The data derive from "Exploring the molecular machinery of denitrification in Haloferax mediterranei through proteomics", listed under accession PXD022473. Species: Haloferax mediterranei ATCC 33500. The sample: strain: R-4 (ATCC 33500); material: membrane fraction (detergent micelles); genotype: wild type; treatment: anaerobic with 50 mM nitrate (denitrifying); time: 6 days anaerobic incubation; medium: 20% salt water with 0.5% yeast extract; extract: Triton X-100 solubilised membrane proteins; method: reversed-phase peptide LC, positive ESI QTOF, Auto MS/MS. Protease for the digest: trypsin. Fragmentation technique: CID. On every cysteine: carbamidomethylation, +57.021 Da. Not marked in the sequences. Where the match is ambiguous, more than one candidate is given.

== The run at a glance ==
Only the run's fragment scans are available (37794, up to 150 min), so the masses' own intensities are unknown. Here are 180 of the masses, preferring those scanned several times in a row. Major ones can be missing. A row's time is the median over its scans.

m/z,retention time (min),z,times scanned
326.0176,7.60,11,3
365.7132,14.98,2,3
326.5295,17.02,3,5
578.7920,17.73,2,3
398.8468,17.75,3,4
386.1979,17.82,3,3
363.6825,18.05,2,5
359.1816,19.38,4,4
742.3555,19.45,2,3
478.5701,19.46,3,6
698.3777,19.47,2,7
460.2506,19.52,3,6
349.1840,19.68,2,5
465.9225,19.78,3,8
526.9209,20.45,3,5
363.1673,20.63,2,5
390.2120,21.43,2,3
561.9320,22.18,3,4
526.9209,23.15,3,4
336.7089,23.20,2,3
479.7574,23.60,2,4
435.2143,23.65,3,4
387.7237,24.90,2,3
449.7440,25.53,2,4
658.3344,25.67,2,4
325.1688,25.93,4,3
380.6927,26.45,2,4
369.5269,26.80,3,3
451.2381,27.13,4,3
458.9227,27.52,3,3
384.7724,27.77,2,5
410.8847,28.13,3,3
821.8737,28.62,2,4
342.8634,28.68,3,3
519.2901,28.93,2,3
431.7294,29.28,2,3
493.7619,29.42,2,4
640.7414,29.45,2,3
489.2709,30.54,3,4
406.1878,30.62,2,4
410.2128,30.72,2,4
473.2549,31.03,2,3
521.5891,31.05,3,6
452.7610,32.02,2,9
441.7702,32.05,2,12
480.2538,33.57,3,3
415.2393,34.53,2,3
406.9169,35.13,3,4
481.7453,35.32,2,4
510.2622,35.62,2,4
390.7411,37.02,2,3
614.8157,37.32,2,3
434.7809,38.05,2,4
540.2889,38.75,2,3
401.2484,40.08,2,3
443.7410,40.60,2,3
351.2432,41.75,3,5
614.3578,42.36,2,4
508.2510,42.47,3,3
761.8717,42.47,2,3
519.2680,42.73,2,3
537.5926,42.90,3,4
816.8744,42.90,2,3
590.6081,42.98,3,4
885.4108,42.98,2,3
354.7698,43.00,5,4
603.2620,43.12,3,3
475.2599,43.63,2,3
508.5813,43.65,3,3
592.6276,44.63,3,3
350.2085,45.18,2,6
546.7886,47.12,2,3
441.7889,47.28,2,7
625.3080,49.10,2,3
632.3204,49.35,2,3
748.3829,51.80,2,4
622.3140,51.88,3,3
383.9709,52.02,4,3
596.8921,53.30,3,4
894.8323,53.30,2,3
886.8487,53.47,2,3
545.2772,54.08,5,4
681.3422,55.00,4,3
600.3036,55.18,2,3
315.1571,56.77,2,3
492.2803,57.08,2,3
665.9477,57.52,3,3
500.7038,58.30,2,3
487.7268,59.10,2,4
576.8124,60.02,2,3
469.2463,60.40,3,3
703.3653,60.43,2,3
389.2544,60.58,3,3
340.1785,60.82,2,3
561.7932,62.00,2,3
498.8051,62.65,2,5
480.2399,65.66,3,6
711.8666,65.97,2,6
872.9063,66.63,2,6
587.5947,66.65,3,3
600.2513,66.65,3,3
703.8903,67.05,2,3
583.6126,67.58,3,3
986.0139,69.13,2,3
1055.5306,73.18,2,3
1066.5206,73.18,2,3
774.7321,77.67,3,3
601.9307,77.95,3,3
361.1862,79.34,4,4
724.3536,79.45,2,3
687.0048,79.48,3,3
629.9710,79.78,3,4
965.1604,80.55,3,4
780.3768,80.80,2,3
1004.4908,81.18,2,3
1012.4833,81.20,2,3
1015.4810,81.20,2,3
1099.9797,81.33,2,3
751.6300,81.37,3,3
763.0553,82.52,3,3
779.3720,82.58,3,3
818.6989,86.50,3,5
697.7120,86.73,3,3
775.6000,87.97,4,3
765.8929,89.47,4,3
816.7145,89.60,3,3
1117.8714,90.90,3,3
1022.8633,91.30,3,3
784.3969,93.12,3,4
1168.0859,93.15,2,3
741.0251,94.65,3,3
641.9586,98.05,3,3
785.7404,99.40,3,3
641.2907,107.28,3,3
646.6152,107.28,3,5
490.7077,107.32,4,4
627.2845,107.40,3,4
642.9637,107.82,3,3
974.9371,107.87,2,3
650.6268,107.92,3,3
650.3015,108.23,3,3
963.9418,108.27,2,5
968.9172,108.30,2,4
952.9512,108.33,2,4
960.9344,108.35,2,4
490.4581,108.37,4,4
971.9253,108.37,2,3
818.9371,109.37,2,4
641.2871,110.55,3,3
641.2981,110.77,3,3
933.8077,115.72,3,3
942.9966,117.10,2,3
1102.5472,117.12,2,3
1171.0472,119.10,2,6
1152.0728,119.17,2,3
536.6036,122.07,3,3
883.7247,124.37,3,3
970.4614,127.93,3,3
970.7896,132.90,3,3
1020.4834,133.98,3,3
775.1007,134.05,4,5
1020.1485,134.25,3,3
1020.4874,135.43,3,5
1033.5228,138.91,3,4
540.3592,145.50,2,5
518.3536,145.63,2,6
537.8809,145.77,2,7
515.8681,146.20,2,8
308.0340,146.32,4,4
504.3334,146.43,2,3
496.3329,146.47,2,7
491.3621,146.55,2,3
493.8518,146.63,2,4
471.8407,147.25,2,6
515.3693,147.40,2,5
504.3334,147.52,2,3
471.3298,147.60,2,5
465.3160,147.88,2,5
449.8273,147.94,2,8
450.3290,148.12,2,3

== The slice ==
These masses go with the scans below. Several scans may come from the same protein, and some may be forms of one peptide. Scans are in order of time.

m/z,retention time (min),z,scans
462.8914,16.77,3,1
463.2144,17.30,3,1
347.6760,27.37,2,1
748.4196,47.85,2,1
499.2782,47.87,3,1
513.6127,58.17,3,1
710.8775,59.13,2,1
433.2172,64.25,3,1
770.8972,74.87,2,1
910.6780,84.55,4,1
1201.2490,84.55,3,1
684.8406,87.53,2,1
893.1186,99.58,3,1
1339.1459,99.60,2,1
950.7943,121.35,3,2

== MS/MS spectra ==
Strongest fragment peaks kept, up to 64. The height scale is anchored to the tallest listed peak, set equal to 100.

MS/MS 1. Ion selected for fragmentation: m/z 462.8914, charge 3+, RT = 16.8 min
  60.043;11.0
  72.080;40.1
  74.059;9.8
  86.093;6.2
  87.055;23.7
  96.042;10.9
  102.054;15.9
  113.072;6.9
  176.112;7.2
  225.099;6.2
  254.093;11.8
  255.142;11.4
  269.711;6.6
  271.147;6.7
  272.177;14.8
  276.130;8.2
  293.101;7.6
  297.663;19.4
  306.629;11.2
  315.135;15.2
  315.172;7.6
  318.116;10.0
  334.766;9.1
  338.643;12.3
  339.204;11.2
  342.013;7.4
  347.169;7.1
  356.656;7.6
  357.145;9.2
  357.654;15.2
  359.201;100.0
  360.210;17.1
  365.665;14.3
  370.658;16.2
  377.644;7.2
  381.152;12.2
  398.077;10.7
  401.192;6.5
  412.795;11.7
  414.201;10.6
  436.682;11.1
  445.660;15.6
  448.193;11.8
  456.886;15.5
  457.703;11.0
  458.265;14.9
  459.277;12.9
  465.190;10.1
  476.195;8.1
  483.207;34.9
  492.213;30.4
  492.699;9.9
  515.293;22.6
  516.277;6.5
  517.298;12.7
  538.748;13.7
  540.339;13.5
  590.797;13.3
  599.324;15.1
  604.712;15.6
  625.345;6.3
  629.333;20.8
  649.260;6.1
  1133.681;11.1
Candidate: FQHDTENGVSPR, 90%
Protein: 2-oxoglutarate synthase subunit KorA (porA, I3R4C1)
Peak labels: 60.04 [Imm-S] | 72.08 [Imm-V] | 74.06 [Imm-T] | 87.06 [Imm-N] | 102.05 [Imm-E] | 255.14 [y2-NH3] | 276.13 [b2] | 306.63 [b5-NH3(2+)] | 315.14 [b5(2+)] | 315.17 [y6(2+)] | 359.20 [y3] | 370.66 [b6-H2O(2+)] | 381.15 [int(QHD)] | 436.68 [b7(2+)] | 456.89 [precursor-H2O(3+)] | 458.27 [y4] | 465.19 [b8(2+)] | 515.29 [y5] | 629.33 [y6]

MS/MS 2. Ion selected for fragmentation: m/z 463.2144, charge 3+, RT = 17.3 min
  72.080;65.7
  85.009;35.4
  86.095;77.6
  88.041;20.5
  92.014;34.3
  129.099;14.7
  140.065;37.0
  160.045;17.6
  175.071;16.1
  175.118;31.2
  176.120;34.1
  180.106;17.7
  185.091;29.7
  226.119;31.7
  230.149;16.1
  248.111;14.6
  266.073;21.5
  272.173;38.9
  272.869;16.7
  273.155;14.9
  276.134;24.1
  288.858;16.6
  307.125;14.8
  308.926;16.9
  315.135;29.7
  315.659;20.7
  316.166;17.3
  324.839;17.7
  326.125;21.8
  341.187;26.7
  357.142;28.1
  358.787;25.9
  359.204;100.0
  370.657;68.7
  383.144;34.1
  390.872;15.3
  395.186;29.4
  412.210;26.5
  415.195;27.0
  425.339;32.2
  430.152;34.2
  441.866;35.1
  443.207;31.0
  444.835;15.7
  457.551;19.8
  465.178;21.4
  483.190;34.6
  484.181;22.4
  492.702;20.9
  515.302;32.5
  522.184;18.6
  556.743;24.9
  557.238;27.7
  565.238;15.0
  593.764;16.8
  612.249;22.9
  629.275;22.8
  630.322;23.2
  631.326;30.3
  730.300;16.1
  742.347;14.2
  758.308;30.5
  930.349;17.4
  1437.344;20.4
Against scan 1, this peptide measures about 0.97 Da heavier. Shared peaks include that scan's b2, b5(2+), y3 and y5. Moved by the same mass, divided by the ion's charge: scan 1's y6(2+) to 315.66.
Candidate: FQHDTEN[+0.9840]GVSPR, 98%
Protein: 2-oxoglutarate synthase subunit KorA (porA, I3R4C1)
Peak labels: 72.08 [Imm-V] | 88.04 [Imm-D] | 175.12 [y1] | 180.11 [y3(2+)] | 272.17 [y2] | 276.13 [b2] | 315.14 [b5(2+)] | 315.66 [y6(2+)] | 341.19 [y3-H2O] | 359.20 [y3] | 370.66 [b6-H2O(2+)] | 395.19 [b3-H2O] | 515.30 [y5] | 556.74 [y10(2+)] | 612.25 [b5-NH3] | 629.28 [b5] | 630.32 [y6] | 742.35 [y7-NH3] | 758.31 [b6] | 930.35 [b8]

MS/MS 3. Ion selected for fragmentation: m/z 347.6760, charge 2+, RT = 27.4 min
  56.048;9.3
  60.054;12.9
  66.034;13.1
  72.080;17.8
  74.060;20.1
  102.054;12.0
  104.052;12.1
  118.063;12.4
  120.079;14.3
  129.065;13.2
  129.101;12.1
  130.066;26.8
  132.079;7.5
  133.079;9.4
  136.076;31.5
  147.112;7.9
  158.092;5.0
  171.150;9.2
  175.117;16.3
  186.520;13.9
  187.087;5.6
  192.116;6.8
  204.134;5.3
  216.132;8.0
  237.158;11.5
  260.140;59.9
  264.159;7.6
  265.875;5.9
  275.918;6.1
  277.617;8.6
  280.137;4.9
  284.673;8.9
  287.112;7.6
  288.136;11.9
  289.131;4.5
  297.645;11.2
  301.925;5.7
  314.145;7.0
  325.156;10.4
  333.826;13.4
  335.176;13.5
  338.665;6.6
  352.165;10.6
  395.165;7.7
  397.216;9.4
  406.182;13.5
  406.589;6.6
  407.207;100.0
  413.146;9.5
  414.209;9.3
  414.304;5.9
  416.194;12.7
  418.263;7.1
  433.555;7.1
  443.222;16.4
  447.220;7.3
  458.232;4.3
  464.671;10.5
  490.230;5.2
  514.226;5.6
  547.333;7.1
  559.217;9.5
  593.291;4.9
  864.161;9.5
Candidate: TSGTSGGK, 50%
Protein: VanZ-like domain-containing protein (HFX_5208, I3R9Y2), if the peptide is right
Peak labels: 74.06 [a1] | 129.10 [y1-H2O] | 147.11 [y1] | 204.13 [y2] | 338.67 [precursor-H2O(2+)] | 593.29 [y7]

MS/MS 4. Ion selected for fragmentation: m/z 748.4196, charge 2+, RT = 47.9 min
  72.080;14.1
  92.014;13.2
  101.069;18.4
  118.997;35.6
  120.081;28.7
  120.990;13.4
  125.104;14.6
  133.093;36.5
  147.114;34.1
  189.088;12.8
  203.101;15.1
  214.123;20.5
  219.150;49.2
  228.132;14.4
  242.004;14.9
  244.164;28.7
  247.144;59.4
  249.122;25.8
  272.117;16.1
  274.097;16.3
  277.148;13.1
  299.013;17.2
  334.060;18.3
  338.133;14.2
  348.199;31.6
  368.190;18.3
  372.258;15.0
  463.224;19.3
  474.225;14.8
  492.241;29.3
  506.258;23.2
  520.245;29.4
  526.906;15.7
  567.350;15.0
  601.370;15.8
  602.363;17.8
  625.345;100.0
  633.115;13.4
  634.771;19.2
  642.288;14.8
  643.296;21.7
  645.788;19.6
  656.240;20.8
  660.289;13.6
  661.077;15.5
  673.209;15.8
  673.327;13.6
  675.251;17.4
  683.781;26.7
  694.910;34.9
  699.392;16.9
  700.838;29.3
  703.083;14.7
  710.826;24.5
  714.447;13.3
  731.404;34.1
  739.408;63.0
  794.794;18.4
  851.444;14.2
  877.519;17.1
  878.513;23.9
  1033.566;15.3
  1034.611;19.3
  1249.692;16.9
Candidate: VFTDGVYITQKPK, 90%
Protein: Large ribosomal subunit protein uL6 (rplF, I3R7P3)
Peak labels: 72.08 [Imm-V] | 120.08 [Imm-F] | 147.11 [y1] | 219.15 [a2] | 244.16 [y2] | 247.14 [b2] | 372.26 [y3] | 463.22 [b4] | 520.25 [b5] | 601.37 [y5] | 625.35 [y11(2+)] | 714.45 [y6] | 739.41 [precursor-H2O(2+)] | 877.52 [y7] | 1249.69 [y11]

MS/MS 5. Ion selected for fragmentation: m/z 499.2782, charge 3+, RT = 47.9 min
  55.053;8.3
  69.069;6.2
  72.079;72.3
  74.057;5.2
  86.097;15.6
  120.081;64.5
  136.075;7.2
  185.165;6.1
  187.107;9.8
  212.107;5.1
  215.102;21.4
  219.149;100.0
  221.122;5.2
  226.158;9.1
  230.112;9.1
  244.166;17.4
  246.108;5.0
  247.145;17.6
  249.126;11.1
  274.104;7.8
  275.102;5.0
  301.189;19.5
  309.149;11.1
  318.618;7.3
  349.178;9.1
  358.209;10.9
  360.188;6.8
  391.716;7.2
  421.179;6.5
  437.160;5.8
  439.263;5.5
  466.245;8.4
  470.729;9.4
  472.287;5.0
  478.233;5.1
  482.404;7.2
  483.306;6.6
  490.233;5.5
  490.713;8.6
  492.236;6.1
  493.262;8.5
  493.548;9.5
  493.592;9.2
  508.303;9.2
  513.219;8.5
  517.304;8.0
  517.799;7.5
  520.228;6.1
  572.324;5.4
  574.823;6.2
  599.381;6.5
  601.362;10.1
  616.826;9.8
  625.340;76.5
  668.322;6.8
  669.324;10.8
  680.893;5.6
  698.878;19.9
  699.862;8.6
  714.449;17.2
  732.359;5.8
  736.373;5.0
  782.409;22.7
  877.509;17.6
Same neutral mass as scan 4, in a different charge state and at about the same time. Recurring here: that scan's b2, y2, y5, y6, y7 and y11(2+).
Candidate: VFTDGVYITQKPK, 99%
Protein: Large ribosomal subunit protein uL6 (rplF, I3R7P3)
Peak labels: 72.08 [Imm-V] | 86.10 [Imm-L/I] | 120.08 [Imm-F] | 136.08 [Imm-Y] | 219.15 [a2] | 230.11 [int(TQ)] | 244.17 [y2] | 247.15 [b2] | 274.10 [int(TDG)] | 301.19 [y5(2+)] | 358.21 [int(TQK)] | 439.26 [y7(2+)] | 493.59 [precursor-NH3(3+)] | 508.30 [y9-H2O(2+)] | 517.30 [y9(2+)] | 574.82 [y10(2+)] | 601.36 [y5] | 616.83 [y11-NH3(2+)] | 625.34 [y11(2+)] | 698.88 [y12(2+)] | 714.45 [y6] | 877.51 [y7]

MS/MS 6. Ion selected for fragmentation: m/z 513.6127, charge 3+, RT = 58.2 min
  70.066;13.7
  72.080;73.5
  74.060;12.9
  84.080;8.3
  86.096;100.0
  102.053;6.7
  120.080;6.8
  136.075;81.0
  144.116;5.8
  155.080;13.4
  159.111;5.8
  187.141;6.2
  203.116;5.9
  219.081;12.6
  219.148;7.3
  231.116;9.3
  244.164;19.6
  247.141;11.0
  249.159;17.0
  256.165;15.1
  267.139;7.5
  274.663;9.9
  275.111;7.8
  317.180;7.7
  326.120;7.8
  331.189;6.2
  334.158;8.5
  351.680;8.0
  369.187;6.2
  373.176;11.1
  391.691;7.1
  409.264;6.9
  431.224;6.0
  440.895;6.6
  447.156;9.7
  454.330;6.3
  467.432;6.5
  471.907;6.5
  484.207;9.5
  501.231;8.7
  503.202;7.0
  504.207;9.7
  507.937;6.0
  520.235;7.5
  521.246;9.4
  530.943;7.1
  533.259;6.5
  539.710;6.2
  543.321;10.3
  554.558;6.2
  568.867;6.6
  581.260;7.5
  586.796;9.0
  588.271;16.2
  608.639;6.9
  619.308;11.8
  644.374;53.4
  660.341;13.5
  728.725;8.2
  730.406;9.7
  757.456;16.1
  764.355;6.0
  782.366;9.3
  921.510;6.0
Compared with scan 4, this peptide measures about 42.99 Da heavier. Shared peaks include scan 4's b2, b5 and y2. Shifted by that mass: that scan's y5 to 644.37, y6 to 757.46.
Candidate: VFTDGVYITQK[+43.0058]PK, 80%; VFTDGVYITQKPK[+43.0058], 10%
Localization is not certain.
Protein: Large ribosomal subunit protein uL6 (rplF, I3R7P3)
Peak labels (best match): 70.07 [Imm-P] | 72.08 [Imm-V] | 74.06 [y1(2+)] | 84.08 [Imm-K-NH3] | 86.10 [Imm-L/I] | 120.08 [Imm-F] | 136.08 [Imm-Y] | 219.15 [a2] | 244.16 [y2] | 247.14 [b2] | 507.94 [precursor-NH3(3+)] | 520.24 [b5] | 543.32 [y4] | 619.31 [b6] | 644.37 [y5] | 757.46 [y6] | 764.36 [b7-H2O] | 782.37 [b7]

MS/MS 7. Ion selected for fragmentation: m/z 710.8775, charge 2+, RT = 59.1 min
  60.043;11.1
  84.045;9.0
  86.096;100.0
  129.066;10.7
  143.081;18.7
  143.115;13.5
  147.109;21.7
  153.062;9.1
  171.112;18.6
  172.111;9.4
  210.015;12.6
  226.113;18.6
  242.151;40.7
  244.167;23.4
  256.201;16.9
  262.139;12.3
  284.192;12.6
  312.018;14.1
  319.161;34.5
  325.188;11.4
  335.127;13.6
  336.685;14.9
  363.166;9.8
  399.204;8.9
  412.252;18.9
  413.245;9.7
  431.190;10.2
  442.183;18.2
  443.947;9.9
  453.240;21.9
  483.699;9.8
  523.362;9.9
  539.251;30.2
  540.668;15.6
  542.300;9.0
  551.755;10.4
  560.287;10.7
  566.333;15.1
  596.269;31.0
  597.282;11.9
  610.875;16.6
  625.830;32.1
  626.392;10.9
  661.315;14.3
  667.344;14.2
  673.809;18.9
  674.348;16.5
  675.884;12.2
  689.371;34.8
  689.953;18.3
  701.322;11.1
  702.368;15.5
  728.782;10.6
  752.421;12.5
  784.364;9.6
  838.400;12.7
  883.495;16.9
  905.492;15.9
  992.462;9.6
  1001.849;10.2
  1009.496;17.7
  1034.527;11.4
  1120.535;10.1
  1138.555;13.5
Candidate: GLIQK[+43.0058]ELGGYGDK, 90%
Protein: 2-oxoglutarate synthase subunit KorA (porA, I3R4C1)
Peak labels: 84.05 [Imm-E-H2O] | 86.10 [Imm-L/I] | 143.12 [a2] | 171.11 [b2] | 256.20 [a3] | 262.14 [y2] | 284.19 [b3] | 319.16 [y3] | 412.25 [b4] | 413.25 [b7(2+)] | 539.25 [y5] | 566.33 [b5-NH3] | 596.27 [y6] | 625.83 [y11(2+)] | 702.37 [precursor-NH3(2+)] | 838.40 [y8] | 992.46 [y9-NH3] | 1009.50 [y9] | 1120.54 [y10-NH3]

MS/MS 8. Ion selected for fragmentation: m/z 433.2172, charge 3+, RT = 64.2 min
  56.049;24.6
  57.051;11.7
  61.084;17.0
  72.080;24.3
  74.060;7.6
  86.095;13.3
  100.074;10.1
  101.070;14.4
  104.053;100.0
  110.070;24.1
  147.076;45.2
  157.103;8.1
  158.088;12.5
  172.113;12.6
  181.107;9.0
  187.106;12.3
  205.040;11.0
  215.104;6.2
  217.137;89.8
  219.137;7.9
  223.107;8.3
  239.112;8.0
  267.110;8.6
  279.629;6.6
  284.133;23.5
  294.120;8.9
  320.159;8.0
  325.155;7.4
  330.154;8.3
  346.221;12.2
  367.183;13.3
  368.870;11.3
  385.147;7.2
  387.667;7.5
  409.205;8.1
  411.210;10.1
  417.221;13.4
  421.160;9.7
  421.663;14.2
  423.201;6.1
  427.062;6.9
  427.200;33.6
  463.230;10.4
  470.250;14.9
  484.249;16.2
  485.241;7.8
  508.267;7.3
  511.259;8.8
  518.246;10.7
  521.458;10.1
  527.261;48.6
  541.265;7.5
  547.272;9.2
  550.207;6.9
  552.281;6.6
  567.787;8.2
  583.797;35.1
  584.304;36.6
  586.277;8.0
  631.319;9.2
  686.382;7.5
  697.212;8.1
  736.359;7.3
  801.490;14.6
Candidate: MLDVAHFVTHQ, 99%
Protein: glyceraldehyde-3-phosphate dehydrogenase (NAD(P)(+)) (phosphorylating) (gapA, I3R1S2)
Peak labels: 72.08 [Imm-V] | 74.06 [Imm-T] | 86.10 [Imm-L/I] | 101.07 [Imm-Q] | 104.05 [Imm-M] | 110.07 [Imm-H] | 147.08 [y1] | 217.14 [a2] | 239.11 [int(TH)] | 267.11 [y2-NH3] | 284.13 [y2] | 325.16 [b6-H2O(2+)] | 411.21 [y7-H2O(2+)] | 484.25 [y4] | 518.25 [y9-H2O(2+)] | 527.26 [y9(2+)] | 583.80 [y10(2+)] | 584.30 [y10(2+) isotope] | 631.32 [y5]

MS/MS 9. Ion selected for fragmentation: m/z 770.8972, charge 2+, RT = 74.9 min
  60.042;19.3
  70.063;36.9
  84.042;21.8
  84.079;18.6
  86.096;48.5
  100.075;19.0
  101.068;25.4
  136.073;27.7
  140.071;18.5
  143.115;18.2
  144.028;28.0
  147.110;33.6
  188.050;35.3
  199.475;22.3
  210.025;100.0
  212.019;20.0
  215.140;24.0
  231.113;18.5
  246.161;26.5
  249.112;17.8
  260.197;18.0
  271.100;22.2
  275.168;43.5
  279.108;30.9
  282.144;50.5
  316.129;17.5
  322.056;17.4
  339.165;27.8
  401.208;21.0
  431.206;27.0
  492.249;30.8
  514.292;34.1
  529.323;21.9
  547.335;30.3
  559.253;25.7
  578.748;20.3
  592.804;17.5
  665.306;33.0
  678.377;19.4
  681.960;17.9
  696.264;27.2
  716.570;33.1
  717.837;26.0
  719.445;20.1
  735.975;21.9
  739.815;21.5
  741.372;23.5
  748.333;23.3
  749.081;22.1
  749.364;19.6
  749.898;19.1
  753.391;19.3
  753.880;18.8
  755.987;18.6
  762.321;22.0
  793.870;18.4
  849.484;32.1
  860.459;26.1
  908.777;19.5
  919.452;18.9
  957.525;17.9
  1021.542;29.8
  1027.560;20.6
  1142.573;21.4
Candidate: ELGGYGDK[+43.0058]MSSLLK, 40%
Protein: 2-oxoglutarate synthase subunit KorA (porA, I3R4C1), if the peptide is right
Peak labels: 86.10 [Imm-L/I] | 136.07 [Imm-Y] | 215.14 [a2] | 260.20 [y2] | 282.14 [b3-H2O] | 339.17 [b4-H2O] | 547.34 [y5] | 559.25 [b6-H2O] | 592.80 [y10(2+)] | 678.38 [y6] | 849.48 [y7] | 1021.54 [y9]

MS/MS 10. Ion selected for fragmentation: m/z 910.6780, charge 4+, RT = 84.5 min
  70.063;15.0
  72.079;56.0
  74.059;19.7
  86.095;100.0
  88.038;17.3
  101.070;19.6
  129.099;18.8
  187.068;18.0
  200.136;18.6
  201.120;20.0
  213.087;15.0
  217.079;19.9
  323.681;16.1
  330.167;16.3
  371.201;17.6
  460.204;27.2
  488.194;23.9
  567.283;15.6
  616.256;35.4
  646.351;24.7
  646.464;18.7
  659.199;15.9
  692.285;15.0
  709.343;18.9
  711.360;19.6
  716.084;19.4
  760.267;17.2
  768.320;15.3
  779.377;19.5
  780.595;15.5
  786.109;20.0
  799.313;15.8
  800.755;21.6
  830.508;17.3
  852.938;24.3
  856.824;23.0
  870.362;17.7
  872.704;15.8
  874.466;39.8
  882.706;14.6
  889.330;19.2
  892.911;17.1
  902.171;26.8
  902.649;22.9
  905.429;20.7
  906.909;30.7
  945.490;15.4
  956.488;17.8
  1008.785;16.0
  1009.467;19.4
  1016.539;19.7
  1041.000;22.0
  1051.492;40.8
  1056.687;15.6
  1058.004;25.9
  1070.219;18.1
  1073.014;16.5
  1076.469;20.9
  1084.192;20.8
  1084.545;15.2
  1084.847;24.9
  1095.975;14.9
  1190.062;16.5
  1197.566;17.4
Candidate: GDTDVQVDGEEVTLTGPDKEDVGQTAADIEQLTR + a potassium ion in place of a proton (+37.956 Da) (site open), 40%
Protein: Large ribosomal subunit protein uL6 (rplF, I3R7P3), if the peptide is right
Peak labels: 70.06 [Imm-P] | 72.08 [Imm-V] | 74.06 [Imm-T] | 86.10 [Imm-L/I] | 88.04 [Imm-D] | 101.07 [Imm-Q] | 323.68 [y5(2+)] | 330.17 [int(EVT)] | 460.20 [a5] | 488.19 [b5] | 616.26 [b6] | 646.35 [y5] | 870.36 [b9-NH3] | 874.47 [y7] | 945.49 [y8] | 1016.54 [y9] | 1041.00 [y19(2+)] | 1051.49 [y29(3+)] | 1190.06 [y22-NH3(2+)]

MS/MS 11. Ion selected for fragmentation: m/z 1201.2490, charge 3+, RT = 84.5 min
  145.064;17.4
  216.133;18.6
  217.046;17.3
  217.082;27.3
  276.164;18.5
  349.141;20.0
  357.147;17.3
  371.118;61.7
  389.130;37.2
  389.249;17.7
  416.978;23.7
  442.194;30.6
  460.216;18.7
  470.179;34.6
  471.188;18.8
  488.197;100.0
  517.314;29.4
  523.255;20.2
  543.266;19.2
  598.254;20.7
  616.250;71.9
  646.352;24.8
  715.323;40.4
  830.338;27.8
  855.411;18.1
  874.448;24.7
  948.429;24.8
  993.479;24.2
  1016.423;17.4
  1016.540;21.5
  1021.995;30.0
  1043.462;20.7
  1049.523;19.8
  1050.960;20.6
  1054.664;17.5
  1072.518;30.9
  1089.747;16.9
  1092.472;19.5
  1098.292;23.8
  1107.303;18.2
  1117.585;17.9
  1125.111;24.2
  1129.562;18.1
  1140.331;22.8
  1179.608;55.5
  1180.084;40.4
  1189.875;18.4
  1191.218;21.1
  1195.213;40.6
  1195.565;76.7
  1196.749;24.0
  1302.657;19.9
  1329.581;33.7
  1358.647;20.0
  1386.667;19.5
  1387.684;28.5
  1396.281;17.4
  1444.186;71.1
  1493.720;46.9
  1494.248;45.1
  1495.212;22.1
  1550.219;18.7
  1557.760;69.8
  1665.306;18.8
Candidate: GDTDVQVDGEEVTLTGPDKEDVGQTAADIEQLTR, 99%
Protein: Large ribosomal subunit protein uL6 (rplF, I3R7P3)
Peak labels: 217.08 [int(DT)] | 276.16 [y2] | 371.12 [b4-H2O] | 389.13 [b4] | 389.25 [y3] | 470.18 [b5-H2O] | 488.20 [b5] | 517.31 [y4] | 598.25 [b6-H2O] | 616.25 [b6] | 646.35 [y5] | 715.32 [b7] | 830.34 [b8] | 874.45 [y7] | 993.48 [y18(2+)] | 1016.42 [b10] | 1016.54 [y9] | 1022.00 [y19(2+)] | 1043.46 [b20(2+)] | 1072.52 [y20(2+)] | 1092.47 [b21-NH3(2+)] | 1117.59 [y10] | 1179.61 [y22(2+)] | 1195.21 [precursor-H2O(3+)] | 1195.57 [precursor-NH3(3+)] | 1302.66 [y12] | 1386.67 [y26(2+)] | 1444.19 [y27(2+)] | 1493.72 [y28(2+)] | 1557.76 [y29(2+)]

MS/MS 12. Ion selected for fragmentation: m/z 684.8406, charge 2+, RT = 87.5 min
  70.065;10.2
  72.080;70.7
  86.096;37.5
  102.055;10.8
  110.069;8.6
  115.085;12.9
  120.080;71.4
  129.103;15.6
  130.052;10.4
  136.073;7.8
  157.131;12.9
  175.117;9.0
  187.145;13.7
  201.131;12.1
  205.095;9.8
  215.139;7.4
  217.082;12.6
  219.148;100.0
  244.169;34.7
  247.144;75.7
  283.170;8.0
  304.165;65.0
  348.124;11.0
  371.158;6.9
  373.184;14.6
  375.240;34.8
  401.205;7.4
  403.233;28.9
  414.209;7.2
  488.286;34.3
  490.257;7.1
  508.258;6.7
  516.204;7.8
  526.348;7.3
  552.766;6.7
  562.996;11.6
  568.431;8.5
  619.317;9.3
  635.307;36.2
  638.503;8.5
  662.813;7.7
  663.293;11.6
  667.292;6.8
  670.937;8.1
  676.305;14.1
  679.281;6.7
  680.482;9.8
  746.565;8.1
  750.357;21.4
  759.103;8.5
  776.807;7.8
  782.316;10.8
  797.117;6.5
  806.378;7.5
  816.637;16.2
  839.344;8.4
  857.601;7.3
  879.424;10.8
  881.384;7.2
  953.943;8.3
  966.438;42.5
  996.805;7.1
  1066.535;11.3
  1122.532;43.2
Candidate: VFGVSEMMPFPK, 99%
Protein: 2-oxoglutarate synthase subunit KorA (porA, I3R4C1)
Peak labels: 70.07 [Imm-P] | 72.08 [Imm-V] | 102.06 [Imm-E] | 120.08 [Imm-F] | 129.10 [y1-H2O] | 205.10 [int(FG)] | 217.08 [int(SE)] | 219.15 [a2] | 244.17 [y2] | 247.14 [b2] | 304.17 [b3] | 348.12 [int(SEM)] | 375.24 [a4] | 403.23 [b4] | 488.29 [y4] | 490.26 [b5] | 552.77 [y10-H2O(2+)] | 619.32 [b6] | 635.31 [y11(2+)] | 750.36 [b7] | 879.42 [y7] | 881.38 [b8] | 966.44 [y8] | 1122.53 [y10]

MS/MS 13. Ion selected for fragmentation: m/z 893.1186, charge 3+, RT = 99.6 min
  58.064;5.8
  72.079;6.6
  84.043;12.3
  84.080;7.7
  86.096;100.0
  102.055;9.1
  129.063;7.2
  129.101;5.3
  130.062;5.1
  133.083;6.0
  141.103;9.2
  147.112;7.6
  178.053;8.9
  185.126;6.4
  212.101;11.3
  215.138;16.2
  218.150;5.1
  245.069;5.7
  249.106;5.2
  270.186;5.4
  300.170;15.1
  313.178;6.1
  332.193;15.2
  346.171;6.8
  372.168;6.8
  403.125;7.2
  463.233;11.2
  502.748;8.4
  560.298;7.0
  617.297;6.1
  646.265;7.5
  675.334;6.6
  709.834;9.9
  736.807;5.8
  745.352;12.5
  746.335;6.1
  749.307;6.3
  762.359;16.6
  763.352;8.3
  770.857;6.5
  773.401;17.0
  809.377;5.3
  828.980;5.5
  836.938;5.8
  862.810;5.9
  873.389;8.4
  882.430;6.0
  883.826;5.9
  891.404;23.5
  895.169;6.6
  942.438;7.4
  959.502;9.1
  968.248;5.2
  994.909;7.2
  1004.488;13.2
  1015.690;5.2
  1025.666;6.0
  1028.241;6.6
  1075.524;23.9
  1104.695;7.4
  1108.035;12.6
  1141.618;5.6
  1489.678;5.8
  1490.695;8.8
Candidate: LWYPNVSVSAEDGAIAIESDVENAK, 90%
Protein: Large ribosomal subunit protein uL6 (rplF, I3R7P3)
Peak labels: 72.08 [Imm-V] | 84.04 [Imm-E-H2O] | 84.08 [Imm-K-NH3] | 86.10 [Imm-L/I] | 102.06 [Imm-E] | 129.10 [y1-H2O] | 147.11 [y1] | 212.10 [int(PN)] | 218.15 [y2] | 300.17 [b2] | 332.19 [y3] | 463.23 [b3] | 502.75 [y9(2+)] | 560.30 [y5] | 675.33 [y6] | 762.36 [y7] | 773.40 [b6] | 873.39 [y8-H2O] | 891.40 [y8] | 959.50 [b8] | 1004.49 [y9] | 1075.52 [y10] | 1108.04 [y22(2+)] | 1489.68 [b14]

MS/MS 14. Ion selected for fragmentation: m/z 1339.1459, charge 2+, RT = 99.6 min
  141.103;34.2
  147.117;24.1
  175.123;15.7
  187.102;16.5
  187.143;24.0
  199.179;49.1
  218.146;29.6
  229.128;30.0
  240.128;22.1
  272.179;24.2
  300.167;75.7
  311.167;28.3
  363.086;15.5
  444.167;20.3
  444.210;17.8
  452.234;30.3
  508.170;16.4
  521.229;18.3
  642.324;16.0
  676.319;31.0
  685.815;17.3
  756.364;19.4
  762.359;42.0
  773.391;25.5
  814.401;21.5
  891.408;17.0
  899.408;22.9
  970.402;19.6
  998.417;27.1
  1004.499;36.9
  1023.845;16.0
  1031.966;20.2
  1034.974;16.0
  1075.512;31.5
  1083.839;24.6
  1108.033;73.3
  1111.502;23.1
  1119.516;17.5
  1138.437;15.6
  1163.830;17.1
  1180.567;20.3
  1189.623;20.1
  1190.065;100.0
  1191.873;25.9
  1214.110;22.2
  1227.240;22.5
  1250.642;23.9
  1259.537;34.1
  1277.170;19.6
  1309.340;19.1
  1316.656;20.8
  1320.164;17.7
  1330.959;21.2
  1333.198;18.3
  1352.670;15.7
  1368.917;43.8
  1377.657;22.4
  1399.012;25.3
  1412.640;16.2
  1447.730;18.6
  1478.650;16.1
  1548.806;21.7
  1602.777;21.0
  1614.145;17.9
Same neutral mass as scan 13, at another charge and at about the same time. Recurring here: that scan's b2, b6, y2, y7, y8, y9, y10 and y22(2+).
Candidate: LWYPNVSVSAEDGAIAIESDVENAK, 90%
Protein: Large ribosomal subunit protein uL6 (rplF, I3R7P3)
Peak labels: 218.15 [y2] | 272.18 [a2] | 300.17 [b2] | 311.17 [int(PNV)] | 444.21 [y4-NH3] | 756.36 [b6-NH3] | 762.36 [y7] | 773.39 [b6] | 891.41 [y8] | 1004.50 [y9] | 1075.51 [y10] | 1108.03 [y22(2+)] | 1180.57 [y23-H2O(2+)] | 1316.66 [y13] | 1602.78 [b15]

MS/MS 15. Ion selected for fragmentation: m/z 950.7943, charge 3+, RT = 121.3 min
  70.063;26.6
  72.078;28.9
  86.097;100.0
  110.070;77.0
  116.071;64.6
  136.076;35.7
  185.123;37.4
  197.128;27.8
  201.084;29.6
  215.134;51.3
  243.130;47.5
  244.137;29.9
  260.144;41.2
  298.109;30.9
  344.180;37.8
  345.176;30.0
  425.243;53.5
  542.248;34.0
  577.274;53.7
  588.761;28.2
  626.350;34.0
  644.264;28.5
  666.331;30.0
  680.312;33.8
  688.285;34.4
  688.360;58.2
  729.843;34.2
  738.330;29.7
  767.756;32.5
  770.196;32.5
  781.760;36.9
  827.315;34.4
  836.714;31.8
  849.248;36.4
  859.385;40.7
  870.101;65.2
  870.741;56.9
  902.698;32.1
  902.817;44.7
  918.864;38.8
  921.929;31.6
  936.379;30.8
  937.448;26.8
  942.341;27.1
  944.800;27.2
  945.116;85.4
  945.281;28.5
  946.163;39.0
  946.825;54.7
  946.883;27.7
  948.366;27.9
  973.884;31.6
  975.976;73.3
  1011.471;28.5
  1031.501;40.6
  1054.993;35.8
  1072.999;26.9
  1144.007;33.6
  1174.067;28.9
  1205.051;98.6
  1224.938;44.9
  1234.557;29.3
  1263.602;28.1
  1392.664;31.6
Candidate: not identified

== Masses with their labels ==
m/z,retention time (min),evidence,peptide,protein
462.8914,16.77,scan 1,FQHDTENGVSPR,porA
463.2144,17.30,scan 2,FQHDTEN[+0.9840]GVSPR,porA
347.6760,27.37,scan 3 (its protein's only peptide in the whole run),TSGTSGGK (only a guess),"VanZ-like domain-containing protein (I3R9Y2), if the peptide is right (rests on one peptide)"
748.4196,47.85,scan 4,VFTDGVYITQKPK,rplF
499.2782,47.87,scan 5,VFTDGVYITQKPK,rplF
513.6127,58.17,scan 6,VFTDGVYITQK[+43.0058]PK (site uncertain),rplF
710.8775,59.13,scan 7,GLIQK[+43.0058]ELGGYGDK,porA
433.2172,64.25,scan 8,MLDVAHFVTHQ,gapA
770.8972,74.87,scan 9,ELGGYGDK[+43.0058]MSSLLK (only a guess),"porA, if the peptide is right"
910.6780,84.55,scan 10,GDTDVQVDGEEVTLTGPDKEDVGQTAADIEQLTR with a potassium ion in place of a proton (+37.956 Da); the site is not settled (only a guess),"rplF, if the peptide is right"
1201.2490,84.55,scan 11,GDTDVQVDGEEVTLTGPDKEDVGQTAADIEQLTR,rplF
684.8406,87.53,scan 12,VFGVSEMMPFPK,porA
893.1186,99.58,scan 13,LWYPNVSVSAEDGAIAIESDVENAK,rplF
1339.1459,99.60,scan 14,LWYPNVSVSAEDGAIAIESDVENAK,rplF
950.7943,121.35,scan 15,unlabelled,-

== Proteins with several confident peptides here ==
- Scans 1, 2, 7 and 12: 3 peptides of 2-oxoglutarate synthase subunit KorA (porA, I3R4C1). These scans cover residues 434-445, 538-549 and 575-587 of its 631 residues. Scan 9 may belong here too.
- Scans 4, 5, 6, 11, 13 and 14: 3 peptides of Large ribosomal subunit protein uL6 (rplF, I3R7P3). These scans cover residues 34-58, 121-154 and 162-174 of its 178 residues. Scan 10 may belong here too.